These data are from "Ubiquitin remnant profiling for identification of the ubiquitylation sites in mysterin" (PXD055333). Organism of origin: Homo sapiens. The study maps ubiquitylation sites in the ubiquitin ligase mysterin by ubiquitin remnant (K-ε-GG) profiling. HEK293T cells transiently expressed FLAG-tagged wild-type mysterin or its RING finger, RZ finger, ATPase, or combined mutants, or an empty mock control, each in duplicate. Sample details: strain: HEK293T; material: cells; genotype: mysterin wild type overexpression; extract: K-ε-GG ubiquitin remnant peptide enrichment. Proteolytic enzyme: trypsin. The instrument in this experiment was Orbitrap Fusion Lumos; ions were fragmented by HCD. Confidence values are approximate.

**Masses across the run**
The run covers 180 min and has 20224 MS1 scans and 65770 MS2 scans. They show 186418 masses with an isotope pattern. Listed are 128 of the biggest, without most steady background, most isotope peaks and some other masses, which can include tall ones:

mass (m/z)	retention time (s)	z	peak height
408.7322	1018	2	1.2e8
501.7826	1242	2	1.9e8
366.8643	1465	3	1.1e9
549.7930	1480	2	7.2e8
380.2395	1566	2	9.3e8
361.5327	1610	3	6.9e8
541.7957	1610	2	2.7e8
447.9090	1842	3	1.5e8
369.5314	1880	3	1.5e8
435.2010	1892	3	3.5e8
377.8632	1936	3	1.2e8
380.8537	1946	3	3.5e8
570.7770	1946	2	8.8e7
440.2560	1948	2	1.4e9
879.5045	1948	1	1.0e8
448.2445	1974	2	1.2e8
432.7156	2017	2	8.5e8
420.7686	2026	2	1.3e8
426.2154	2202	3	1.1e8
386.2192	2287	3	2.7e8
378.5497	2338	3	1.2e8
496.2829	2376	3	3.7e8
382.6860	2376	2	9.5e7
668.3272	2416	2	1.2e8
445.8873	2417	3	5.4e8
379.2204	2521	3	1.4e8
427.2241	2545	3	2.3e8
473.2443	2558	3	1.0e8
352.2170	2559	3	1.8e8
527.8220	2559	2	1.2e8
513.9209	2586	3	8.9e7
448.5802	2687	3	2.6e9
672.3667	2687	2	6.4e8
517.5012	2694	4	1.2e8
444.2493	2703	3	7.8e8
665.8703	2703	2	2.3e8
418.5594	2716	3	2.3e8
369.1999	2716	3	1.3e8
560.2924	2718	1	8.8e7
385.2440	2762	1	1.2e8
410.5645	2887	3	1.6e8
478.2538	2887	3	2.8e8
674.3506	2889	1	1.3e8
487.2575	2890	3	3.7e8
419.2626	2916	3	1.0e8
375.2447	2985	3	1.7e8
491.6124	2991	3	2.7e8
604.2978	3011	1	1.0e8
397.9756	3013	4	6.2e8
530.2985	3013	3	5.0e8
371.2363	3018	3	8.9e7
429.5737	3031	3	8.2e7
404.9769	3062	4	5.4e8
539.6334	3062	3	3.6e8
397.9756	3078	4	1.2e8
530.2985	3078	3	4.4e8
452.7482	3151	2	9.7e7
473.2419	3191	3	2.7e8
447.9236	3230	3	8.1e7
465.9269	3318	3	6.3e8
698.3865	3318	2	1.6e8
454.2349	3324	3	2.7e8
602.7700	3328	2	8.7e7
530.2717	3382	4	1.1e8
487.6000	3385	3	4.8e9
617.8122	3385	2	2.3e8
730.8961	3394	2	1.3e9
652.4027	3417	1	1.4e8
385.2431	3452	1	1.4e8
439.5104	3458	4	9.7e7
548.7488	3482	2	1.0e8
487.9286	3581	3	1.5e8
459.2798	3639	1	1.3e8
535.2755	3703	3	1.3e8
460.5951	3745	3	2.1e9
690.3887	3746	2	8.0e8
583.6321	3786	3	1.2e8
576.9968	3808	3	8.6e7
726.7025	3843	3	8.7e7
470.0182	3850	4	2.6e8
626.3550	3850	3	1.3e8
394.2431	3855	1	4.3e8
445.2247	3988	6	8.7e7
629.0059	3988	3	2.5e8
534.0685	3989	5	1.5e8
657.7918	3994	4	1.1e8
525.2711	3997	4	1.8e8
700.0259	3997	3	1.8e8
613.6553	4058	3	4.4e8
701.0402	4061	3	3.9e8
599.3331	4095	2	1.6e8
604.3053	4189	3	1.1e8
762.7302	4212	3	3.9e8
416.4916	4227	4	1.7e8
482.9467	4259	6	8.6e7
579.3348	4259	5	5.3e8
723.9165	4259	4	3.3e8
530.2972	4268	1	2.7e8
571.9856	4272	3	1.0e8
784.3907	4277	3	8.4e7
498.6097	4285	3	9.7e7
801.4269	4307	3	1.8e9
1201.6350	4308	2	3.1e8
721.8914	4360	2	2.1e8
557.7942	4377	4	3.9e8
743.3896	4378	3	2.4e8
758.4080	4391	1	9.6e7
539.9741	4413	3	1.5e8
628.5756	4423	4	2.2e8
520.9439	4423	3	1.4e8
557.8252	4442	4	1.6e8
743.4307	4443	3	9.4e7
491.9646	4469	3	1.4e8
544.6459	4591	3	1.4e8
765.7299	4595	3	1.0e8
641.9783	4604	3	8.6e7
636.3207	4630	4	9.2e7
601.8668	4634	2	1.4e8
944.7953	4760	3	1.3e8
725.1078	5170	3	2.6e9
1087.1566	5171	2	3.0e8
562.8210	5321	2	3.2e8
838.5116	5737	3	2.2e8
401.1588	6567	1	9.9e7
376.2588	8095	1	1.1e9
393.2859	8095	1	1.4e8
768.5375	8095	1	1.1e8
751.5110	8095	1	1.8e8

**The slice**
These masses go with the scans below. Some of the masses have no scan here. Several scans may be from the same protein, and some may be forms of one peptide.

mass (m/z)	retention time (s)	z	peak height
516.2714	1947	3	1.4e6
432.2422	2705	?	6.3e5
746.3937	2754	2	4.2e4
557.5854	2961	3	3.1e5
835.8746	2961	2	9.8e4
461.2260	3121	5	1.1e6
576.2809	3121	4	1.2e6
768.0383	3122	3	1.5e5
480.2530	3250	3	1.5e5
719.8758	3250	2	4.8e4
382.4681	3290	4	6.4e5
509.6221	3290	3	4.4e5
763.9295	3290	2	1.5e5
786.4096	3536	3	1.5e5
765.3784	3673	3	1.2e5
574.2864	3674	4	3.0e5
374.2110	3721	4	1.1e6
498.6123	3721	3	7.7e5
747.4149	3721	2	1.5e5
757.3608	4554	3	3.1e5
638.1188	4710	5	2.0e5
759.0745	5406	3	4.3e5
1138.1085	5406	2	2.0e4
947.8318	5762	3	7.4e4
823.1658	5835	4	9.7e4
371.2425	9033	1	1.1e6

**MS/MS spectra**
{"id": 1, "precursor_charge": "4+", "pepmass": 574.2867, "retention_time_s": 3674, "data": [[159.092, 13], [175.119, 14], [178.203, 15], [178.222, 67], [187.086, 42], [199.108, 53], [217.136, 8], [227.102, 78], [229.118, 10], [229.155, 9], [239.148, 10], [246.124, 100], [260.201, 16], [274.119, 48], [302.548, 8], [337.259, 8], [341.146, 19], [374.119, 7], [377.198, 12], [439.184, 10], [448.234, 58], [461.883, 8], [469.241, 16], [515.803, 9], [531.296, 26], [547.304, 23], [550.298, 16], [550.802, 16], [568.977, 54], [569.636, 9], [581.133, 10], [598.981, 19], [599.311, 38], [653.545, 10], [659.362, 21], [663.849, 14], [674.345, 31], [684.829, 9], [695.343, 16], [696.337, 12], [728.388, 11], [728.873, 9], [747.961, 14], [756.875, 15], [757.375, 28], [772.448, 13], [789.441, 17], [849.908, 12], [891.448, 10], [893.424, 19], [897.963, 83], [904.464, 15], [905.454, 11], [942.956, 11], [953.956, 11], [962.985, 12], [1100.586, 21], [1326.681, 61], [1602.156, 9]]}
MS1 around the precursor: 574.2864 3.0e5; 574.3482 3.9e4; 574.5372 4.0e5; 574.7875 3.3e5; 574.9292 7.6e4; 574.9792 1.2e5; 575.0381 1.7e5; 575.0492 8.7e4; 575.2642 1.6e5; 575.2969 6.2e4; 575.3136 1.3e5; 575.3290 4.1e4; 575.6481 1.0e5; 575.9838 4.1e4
Matched peaks: 175.12 [y1] | 377.20 [y3] | 448.23 [y4] | 547.30 [y5] | 789.44 [y6] | 904.46 [y7] | 1100.59 [y9] | 550.80 [y9++] | 1326.68 [y11] | 663.85 [y11++] | 897.96 [y15++] | 598.98 [y15+++] | 674.35 [y17+++] | 274.12 [b2] | 953.96 [y16-NH3++] | 246.12 [a2] | 199.11 [int. PE-CO] | 227.10 [int. PE] | 341.15 [int. PDQ] | 439.18 [int. PEPD] | 469.24 [int. PDQK] | 159.09 [imm(W)] | 599.31 [y15+++ 13C]
Match: SWPEPDQKPEPVDK[GG]VAAMR
Confidence: confident, 99%
From: Ubiquitin-like protein 7 (UBL7, Q96S82)

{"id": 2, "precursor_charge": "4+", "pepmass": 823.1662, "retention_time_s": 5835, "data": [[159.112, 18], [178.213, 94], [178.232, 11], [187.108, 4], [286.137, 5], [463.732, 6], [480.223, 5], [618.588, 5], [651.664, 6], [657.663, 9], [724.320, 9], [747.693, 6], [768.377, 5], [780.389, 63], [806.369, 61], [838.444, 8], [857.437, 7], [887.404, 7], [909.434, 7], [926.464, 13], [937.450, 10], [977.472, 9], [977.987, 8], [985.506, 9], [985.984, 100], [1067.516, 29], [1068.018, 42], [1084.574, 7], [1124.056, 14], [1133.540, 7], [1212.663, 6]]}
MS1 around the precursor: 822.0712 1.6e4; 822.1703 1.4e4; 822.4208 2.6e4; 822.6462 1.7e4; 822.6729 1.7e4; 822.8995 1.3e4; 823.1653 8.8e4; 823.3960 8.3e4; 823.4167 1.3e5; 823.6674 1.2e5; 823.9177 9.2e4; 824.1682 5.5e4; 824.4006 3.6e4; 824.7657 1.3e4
Matched peaks: 838.44 [y6] | 985.51 [y7] | 1084.57 [y8] | 1212.66 [y9] | 937.45 [y15++] | 985.98 [y16++] | 657.66 [y16+++] | 1067.52 [y17++] | 1124.06 [y18++] | 187.11 [b2] | 857.44 [b9] | 977.47 [y16-NH3++] | 768.38 [b8-H2O] | 926.46 [b10-H2O] | 159.11 [a2] | 286.14 [int. LDG] | 1068.02 [y17++ 13C]
Match: SVNSLDGLASVLYPGC[Carbamidomethyl]DTLDKVFTYAK[GG]NK
Confidence: probable, 90%
From: Fatty acid CoA ligase Acsl3 (ACSL3, O95573)

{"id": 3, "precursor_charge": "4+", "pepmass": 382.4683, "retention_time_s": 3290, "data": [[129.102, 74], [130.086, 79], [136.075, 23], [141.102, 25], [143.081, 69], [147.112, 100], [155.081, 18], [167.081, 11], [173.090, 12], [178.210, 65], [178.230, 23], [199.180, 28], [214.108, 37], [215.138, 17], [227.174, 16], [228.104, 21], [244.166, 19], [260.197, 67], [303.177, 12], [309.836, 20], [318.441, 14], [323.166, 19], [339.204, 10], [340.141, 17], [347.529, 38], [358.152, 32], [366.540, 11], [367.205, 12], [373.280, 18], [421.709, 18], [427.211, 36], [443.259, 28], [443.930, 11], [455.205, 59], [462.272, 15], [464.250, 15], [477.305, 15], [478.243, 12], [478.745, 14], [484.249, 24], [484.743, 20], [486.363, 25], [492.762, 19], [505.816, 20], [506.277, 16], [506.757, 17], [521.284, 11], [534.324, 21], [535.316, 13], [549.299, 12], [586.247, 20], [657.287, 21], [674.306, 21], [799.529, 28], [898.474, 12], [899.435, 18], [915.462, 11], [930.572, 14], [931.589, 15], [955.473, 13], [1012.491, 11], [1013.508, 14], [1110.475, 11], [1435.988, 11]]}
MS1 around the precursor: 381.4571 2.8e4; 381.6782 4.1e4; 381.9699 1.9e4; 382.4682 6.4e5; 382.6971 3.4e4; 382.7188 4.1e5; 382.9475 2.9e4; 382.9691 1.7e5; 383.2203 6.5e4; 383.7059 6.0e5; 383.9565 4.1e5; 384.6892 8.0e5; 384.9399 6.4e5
Matched peaks: 147.11 [y1] | 260.20 [y2] | 373.28 [y3] | 486.36 [y4] | 799.53 [y6] | 930.57 [y7] | 534.32 [y8++] | 143.08 [b2] | 129.10 [y1-H2O] | 130.09 [y1-NH3] | 340.14 [int. HMA] | 358.15 [int. GYH] | 455.21 [int. PGYH] | 586.25 [int. PGYHM] | 136.08 [imm(Y)]
Match: AAPGYHMAK[GG]LIIK
Confidence: confident, 99%
From: Glycogen phosphorylase, brain form (PYGB, P11216)

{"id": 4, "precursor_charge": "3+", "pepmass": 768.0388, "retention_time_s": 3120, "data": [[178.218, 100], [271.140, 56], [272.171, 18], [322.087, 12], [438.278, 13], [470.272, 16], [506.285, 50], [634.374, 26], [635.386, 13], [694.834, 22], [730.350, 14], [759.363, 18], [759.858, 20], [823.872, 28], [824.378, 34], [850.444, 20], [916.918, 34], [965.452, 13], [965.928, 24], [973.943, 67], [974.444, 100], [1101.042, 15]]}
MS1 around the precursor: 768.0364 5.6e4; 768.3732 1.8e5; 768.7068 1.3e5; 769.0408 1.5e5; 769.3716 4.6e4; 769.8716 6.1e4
Matched peaks: 272.17 [y2] | 506.29 [y4] | 634.37 [y5] | 850.44 [y7] | 694.83 [y12++] | 759.36 [y13++] | 823.87 [y14++] | 916.92 [y15++] | 973.94 [y16++] | 470.27 [b3] | 824.38 [y14++ 13C] | 974.44 [y16++ 13C]
Match: LK[GG]NWEEGGYFNTDKPHPR
Confidence: confident, 99%
From: Fatty acid CoA ligase Acsl3 (ACSL3, O95573)

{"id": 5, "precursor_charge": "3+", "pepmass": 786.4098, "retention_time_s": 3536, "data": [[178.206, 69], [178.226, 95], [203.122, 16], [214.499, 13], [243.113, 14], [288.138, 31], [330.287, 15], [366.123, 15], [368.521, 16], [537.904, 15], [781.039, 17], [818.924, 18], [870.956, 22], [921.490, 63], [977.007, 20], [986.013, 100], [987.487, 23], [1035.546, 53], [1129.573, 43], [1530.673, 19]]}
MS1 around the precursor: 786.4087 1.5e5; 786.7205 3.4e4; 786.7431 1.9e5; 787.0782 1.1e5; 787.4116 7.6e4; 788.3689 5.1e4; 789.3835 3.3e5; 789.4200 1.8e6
Matched peaks: 921.49 [y15++] | 986.01 [y16++] | 1035.55 [y17++] | 1129.57 [y19++] | 288.14 [b3] | 977.01 [y16-H2O++]
Match: VGMVETNSQDRPVDDVK[GG]IIK
Confidence: likely, 65%
Next best: VGMVETNSQDRPVDDVKIIK[GG] - unlikely, 25%
The doubt is over which residue is modified.
From: Peptidyl-prolyl cis-trans isomerase-like 1 (PPIL1, Q9Y3C6)

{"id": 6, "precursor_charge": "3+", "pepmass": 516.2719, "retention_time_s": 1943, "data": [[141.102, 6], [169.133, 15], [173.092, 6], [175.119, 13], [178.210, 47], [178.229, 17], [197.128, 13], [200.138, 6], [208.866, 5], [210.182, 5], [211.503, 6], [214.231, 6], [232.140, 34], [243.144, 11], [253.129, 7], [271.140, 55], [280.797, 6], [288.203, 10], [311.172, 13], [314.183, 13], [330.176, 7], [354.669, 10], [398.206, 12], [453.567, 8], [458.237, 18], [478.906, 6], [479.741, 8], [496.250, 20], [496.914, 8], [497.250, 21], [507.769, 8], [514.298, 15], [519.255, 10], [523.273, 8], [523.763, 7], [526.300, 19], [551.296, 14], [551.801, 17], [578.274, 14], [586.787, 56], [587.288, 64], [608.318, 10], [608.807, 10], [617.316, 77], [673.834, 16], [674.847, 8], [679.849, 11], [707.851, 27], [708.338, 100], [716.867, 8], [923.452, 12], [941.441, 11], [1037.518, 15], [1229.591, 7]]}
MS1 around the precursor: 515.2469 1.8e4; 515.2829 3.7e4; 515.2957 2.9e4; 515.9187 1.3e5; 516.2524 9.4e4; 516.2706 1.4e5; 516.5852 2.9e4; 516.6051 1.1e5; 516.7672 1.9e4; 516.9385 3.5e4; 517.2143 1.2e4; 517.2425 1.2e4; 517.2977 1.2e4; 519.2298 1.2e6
Matched peaks: 175.12 [y1] | 496.25 [y4] | 708.34 [y6] | 354.67 [y6++] | 923.45 [y8] | 1037.52 [y9] | 519.26 [y9++] | 617.32 [y11++] | 314.18 [b2] | 608.32 [y11-H2O++] | 608.81 [y11-NH3++] | 311.17 [int. PVN] | 330.18 [int. NSK] | 398.21 [int. PVNS] | 526.30 [int. PVNSK]
Match: AK[GG]PVNSKPDSAYR
Confidence: confident, 99%
From: Fatty acid CoA ligase Acsl3 (ACSL3, O95573)

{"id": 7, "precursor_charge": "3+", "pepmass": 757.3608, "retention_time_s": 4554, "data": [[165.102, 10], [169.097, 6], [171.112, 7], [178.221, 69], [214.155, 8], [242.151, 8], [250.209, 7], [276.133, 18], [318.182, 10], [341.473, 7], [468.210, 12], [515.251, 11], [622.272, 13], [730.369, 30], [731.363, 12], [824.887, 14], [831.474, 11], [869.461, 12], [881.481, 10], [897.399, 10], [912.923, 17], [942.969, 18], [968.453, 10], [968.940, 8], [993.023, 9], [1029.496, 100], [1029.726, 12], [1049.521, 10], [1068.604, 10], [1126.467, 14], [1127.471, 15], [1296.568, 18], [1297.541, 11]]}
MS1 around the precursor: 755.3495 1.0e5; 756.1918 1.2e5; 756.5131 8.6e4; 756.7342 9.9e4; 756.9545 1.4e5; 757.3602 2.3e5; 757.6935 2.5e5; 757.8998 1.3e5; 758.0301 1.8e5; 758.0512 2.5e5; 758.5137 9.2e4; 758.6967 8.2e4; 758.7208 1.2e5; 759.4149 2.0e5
Matched peaks: 622.27 [y4] | 897.40 [y6] | 1126.47 [y8] | 1296.57 [y10] | 912.92 [y14++] | 171.11 [b2] | 318.18 [b3] | 824.89 [y12-H2O++] | 968.45 [y15-NH3++] | 1127.47 [y8 13C]
Match: GLFQTGQK[GG]GLNDFQC[Carbamidomethyl]WEK
Confidence: probable, 90%
From: DNA replication complex GINS protein PSF3 (GINS3, Q9BRX5)

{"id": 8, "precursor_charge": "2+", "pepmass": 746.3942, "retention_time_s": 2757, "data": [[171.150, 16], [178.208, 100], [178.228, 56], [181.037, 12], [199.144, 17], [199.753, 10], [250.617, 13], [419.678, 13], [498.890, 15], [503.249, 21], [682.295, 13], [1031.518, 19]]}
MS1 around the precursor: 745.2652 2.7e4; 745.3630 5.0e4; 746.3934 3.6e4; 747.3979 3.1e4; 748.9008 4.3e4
Matched peaks: 1031.52 [y9] | 199.14 [b2] | 171.15 [a2]
Match: VVVYGGEGDNLK[GG]K
Confidence: possible, 55%
From: E3 ubiquitin-protein ligase HECTD3 (HECTD3, Q5T447), if the peptide is right

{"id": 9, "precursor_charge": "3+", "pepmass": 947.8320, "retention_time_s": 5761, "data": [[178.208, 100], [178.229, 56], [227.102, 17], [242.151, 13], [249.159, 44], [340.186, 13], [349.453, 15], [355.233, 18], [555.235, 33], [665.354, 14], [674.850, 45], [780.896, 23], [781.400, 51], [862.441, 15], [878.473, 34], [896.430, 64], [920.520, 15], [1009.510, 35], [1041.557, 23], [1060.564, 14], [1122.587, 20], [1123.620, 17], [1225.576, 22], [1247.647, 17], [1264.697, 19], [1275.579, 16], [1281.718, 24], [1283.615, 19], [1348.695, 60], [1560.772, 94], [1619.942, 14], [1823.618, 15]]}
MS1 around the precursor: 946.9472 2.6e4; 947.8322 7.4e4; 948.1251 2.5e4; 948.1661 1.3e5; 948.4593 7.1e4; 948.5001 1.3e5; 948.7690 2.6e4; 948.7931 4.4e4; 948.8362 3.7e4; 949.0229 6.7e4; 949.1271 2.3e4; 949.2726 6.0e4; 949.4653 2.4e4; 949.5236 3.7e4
Matched peaks: 555.24 [y4] | 781.40 [y6] | 896.43 [y7] | 1009.51 [y8] | 1122.59 [y9] | 1348.70 [y11] | 674.85 [y11++] | 1560.77 [y13] | 780.90 [y13++] | 242.15 [b2] | 355.23 [b3] | 1281.72 [b11] | 1264.70 [b11-NH3] | 227.10 [int. PE] | 340.19 [int. PEL] | 665.35 [int. PDPELI]
Match: QLIAGK[GG]LQESVPDPELIDLIYC[Carbamidomethyl]GR
Confidence: probable, 90%
From: Ubiquitin-like protein 7 (UBL7, Q96S82)

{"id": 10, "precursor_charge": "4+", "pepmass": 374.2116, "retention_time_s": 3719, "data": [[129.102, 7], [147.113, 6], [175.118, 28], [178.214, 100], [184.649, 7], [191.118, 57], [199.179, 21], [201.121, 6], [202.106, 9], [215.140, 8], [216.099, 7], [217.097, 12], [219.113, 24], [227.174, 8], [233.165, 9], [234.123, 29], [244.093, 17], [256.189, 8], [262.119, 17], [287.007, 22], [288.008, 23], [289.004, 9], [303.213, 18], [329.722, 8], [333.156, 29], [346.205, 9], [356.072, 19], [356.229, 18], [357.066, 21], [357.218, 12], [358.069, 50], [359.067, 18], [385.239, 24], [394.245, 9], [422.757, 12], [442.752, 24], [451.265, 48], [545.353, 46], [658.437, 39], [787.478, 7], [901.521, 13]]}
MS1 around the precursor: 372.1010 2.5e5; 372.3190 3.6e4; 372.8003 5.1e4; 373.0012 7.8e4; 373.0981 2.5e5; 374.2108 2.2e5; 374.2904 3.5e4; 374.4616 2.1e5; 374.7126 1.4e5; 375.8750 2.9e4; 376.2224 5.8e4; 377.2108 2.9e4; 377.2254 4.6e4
Matched peaks: 175.12 [y1] | 303.21 [y2] | 545.35 [y3] | 658.44 [y4] | 329.72 [y4++] | 787.48 [y5] | 394.25 [y5++] | 901.52 [y6] | 451.27 [y6++] | 219.11 [b2] | 333.16 [b3] | 385.24 [y5-H2O++] | 442.75 [y6-NH3++] | 191.12 [a2] | 216.10 [int. NE-CO] | 234.12 [int. FN-CO] | 244.09 [int. NE] | 262.12 [int. FN] | 356.23 [int. IK[GG]]
Match: AFNFLNEIK[GG]KR
Confidence: confident, 98%
From: Vesicle-associated membrane protein 7 (VAMP7, P51809)

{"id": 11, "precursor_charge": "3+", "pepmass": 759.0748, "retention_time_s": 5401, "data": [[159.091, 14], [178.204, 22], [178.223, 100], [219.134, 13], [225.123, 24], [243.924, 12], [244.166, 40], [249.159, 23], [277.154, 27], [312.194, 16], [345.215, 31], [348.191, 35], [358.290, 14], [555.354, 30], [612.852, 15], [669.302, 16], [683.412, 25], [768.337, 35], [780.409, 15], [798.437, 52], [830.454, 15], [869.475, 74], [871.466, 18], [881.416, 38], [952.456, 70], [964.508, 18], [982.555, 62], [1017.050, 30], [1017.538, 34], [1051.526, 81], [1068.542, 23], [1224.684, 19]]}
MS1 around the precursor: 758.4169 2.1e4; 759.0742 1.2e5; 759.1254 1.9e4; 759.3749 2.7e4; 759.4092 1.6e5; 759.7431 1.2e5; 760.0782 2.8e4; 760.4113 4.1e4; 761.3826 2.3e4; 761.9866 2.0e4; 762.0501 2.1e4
Matched peaks: 244.17 [y2] | 345.22 [y3] | 555.35 [y5] | 683.41 [y6] | 798.44 [y7] | 869.48 [y8] | 982.56 [y9] | 612.85 [y10++] | 1017.05 [y17++] | 768.34 [b6] | 881.42 [b7] | 952.46 [b8] | 1051.53 [b9] | 225.12 [b2-H2O] | 312.19 [int. PLT] | 159.09 [imm(W)]
Match: [Acetyl]-SLSDWHLAVK[GG]LADQPLTPK
Confidence: confident, 99%
From: Ubiquitin-like protein 7 (UBL7, Q96S82)

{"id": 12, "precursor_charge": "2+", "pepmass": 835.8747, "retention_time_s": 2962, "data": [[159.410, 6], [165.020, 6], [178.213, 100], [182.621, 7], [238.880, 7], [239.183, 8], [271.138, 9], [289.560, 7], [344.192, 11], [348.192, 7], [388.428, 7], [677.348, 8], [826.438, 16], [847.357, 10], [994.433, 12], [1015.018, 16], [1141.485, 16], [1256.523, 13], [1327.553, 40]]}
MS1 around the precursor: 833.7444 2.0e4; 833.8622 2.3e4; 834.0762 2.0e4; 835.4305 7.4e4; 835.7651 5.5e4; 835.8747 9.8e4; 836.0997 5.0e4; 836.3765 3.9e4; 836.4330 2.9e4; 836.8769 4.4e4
Matched peaks: 847.36 [y7] | 994.43 [y8] | 1141.49 [y9] | 1256.52 [y10] | 1327.55 [y11] | 344.19 [b2]
Match: TK[GG]ADFFEDENGQR
Confidence: probable, 90%
From: Fatty acid CoA ligase Acsl3 (ACSL3, O95573)

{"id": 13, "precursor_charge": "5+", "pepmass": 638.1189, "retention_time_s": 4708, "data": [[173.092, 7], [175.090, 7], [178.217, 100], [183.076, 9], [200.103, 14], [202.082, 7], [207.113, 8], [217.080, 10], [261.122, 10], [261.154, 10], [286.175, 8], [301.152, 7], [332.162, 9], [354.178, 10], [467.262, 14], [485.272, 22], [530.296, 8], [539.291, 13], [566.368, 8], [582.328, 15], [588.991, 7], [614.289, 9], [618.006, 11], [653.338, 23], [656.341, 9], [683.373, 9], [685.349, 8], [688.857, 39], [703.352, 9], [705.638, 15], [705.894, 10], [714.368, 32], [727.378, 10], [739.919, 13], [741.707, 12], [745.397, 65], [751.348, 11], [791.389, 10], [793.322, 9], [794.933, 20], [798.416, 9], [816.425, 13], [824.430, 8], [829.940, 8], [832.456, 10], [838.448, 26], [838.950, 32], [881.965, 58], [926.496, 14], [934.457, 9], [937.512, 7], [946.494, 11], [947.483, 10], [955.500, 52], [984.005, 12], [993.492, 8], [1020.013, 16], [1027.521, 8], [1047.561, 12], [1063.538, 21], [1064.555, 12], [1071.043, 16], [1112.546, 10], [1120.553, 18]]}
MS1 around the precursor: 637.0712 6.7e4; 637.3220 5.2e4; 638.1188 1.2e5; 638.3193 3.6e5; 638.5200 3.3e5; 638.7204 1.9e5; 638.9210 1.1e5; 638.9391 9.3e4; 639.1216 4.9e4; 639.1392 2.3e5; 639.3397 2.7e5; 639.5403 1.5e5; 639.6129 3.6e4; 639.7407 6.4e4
Matched peaks: 261.15 [y2] | 614.29 [y5] | 751.35 [y6] | 993.49 [y7] | 653.34 [y10++] | 688.86 [y11++] | 794.93 [y13++] | 530.30 [y13+++] | 838.45 [y14++] | 881.97 [y15++] | 955.50 [y16++] | 1020.01 [y17++] | 1063.54 [y18++] | 1120.55 [y19++] | 200.10 [b2] | 301.15 [b3] | 485.27 [b5] | 582.33 [b6] | 745.40 [b7] | 816.43 [b8] | 829.94 [y14-NH3++] | 946.49 [y16-H2O++] | 183.08 [b2-NH3] | 354.18 [b4-H2O] | 467.26 [b5-H2O] | 727.38 [b7-H2O] | 798.42 [b8-H2O] | 173.09 [int. TA] | 202.08 [int. NS] | 217.08 [int. SE] | 261.12 [int. PY] | 286.18 [int. TAL] | 332.16 [int. PYA] | 838.95 [y14++ 13C]
Match: AQTALPYAMNSEFSSVLAAQLK[GG]HHSENK
Confidence: confident, 98%
From: Vesicle-associated membrane protein 7 (VAMP7, P51809)

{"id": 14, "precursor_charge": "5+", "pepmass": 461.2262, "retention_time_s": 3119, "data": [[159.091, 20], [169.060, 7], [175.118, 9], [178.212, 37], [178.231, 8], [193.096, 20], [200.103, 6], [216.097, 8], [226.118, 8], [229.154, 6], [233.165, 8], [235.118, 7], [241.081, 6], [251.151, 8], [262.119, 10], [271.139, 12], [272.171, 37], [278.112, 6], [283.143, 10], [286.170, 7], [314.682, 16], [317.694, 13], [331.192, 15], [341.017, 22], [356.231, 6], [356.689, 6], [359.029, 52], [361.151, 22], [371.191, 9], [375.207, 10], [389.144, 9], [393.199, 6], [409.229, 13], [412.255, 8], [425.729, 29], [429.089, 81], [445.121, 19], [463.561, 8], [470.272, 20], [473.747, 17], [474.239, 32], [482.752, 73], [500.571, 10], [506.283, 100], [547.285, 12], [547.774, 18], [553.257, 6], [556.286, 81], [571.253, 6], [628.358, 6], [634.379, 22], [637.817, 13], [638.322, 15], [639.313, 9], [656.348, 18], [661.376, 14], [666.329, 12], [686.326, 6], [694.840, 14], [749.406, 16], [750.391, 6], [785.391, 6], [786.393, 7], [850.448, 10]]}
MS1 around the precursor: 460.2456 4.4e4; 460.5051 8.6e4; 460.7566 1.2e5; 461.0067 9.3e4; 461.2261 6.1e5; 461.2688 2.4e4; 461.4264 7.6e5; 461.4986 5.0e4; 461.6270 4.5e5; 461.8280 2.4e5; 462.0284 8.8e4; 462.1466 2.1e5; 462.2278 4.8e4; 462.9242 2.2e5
Same neutral mass as scan 4, in a different charge state and at about the same time. Shared peaks include scan 4's b3, y2, y4, y5, y7 and y12++.
Matched peaks: 175.12 [y1] | 272.17 [y2] | 409.23 [y3] | 506.28 [y4] | 634.38 [y5] | 317.69 [y5++] | 749.41 [y6] | 375.21 [y6++] | 850.45 [y7] | 425.73 [y7++] | 482.75 [y8++] | 556.29 [y9++] | 371.19 [y9+++] | 637.82 [y10++] | 666.33 [y11++] | 694.84 [y12++] | 463.56 [y12+++] | 356.23 [b2] | 470.27 [b3] | 656.35 [b4] | 785.39 [b5] | 393.20 [b5++] | 473.75 [y8-H2O++] | 474.24 [y8-NH3++] | 547.29 [y9-H2O++] | 547.77 [y9-NH3++] | 686.33 [y12-NH3++] | 628.36 [a4] | 216.10 [int. NT] | 235.12 [int. PH] | 262.12 [int. FN] | 278.11 [int. GGY] | 159.09 [imm(W)] | 638.32 [y10++ 13C]
Match: LK[GG]NWEEGGYFNTDKPHPR
Confidence: confident, 99%
From: Fatty acid CoA ligase Acsl3 (ACSL3, O95573)

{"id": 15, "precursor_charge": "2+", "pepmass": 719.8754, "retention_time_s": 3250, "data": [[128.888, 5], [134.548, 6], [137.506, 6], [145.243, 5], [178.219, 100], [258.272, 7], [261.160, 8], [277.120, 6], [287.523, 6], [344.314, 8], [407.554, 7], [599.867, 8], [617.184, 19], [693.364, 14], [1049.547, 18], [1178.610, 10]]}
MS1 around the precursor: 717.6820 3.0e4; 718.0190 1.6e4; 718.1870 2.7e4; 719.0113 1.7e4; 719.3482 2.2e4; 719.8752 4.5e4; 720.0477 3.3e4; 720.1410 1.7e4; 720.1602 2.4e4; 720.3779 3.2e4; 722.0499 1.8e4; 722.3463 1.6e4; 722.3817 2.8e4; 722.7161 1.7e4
Matched peaks: 693.36 [y6] | 1049.55 [y9] | 1178.61 [y10] | 261.16 [b2]
Match: LFEGGK[GG]GSVFQR
Confidence: probable, 90%
From: Rap1 GTPase-GDP dissociation stimulator 1 (RAP1GDS1, P52306)

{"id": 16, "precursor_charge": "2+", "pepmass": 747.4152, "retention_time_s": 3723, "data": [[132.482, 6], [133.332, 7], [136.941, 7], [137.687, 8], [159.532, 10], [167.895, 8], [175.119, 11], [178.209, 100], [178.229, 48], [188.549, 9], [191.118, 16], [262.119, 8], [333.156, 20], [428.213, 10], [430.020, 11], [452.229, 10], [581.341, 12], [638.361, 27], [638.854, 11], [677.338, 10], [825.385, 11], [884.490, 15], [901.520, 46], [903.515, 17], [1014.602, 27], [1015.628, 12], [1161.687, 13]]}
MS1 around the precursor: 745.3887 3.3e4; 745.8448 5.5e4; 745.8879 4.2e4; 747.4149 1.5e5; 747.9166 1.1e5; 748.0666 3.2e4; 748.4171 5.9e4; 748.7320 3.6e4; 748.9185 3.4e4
Matched peaks: 175.12 [y1] | 901.52 [y6] | 1014.60 [y7] | 1161.69 [y8] | 581.34 [y8++] | 638.36 [y9++] | 333.16 [b3] | 884.49 [y6-NH3] | 191.12 [a2]
Match: AFNFLNEIK[GG]KR
Confidence: possible, 50%
Next best: AFNFLNEIKK[GG]R - possible, 50%
The doubt is over which residue is modified.
From: Vesicle-associated membrane protein 7 (VAMP7, P51809)

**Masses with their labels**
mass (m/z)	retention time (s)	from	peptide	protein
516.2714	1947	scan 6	AK[GG]PVNSKPDSAYR	ACSL3
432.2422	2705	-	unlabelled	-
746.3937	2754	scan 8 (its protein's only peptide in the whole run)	VVVYGGEGDNLK[GG]K (uncertain)	HECTD3, if the peptide is right (rests on one peptide)
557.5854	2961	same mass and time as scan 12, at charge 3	TK[GG]ADFFEDENGQR	ACSL3
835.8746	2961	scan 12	TK[GG]ADFFEDENGQR	ACSL3
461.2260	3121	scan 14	LK[GG]NWEEGGYFNTDKPHPR	ACSL3
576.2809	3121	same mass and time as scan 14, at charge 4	LK[GG]NWEEGGYFNTDKPHPR	ACSL3
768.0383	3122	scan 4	LK[GG]NWEEGGYFNTDKPHPR	ACSL3
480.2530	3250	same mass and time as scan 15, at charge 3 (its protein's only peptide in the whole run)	LFEGGK[GG]GSVFQR	RAP1GDS1 (rests on one peptide)
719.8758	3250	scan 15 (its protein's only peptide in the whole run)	LFEGGK[GG]GSVFQR	RAP1GDS1 (rests on one peptide)
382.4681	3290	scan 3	AAPGYHMAK[GG]LIIK	PYGB
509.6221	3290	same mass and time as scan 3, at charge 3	AAPGYHMAK[GG]LIIK	PYGB
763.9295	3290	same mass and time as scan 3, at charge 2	AAPGYHMAK[GG]LIIK	PYGB
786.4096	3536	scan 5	VGMVETNSQDRPVDDVK[GG]IIK (site uncertain)	PPIL1
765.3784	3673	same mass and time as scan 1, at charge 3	SWPEPDQKPEPVDK[GG]VAAMR	UBL7
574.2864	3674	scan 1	SWPEPDQKPEPVDK[GG]VAAMR	UBL7
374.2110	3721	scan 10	AFNFLNEIK[GG]KR	VAMP7
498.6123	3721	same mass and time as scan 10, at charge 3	AFNFLNEIK[GG]KR	VAMP7
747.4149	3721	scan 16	AFNFLNEIK[GG]KR (site uncertain)	VAMP7
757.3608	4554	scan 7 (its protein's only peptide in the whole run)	GLFQTGQK[GG]GLNDFQC[Carbamidomethyl]WEK	GINS3 (rests on one peptide)
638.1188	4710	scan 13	AQTALPYAMNSEFSSVLAAQLK[GG]HHSENK	VAMP7
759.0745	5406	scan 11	[Acetyl]-SLSDWHLAVK[GG]LADQPLTPK	UBL7
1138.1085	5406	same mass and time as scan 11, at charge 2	[Acetyl]-SLSDWHLAVK[GG]LADQPLTPK	UBL7
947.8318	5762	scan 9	QLIAGK[GG]LQESVPDPELIDLIYC[Carbamidomethyl]GR	UBL7
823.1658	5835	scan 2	SVNSLDGLASVLYPGC[Carbamidomethyl]DTLDKVFTYAK[GG]NK	ACSL3
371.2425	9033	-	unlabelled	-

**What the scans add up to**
- Scans 1, 9 and 11: 3 peptides of Ubiquitin-like protein 7 (UBL7, Q96S82). These scans cover residues 2-20, 45-68 and 93-111 of its 380 residues.
- Scans 2, 4, 6, 12 and 14: 4 peptides of Fatty acid CoA ligase Acsl3 (ACSL3, O95573). These scans cover residues 57-98, 508-525 and 546-558 of its 720 residues.
- Scans 10, 13 and 16: 2 peptides of Vesicle-associated membrane protein 7 (VAMP7, P51809). These scans cover residues 75-85 and 94-121 of its 220 residues.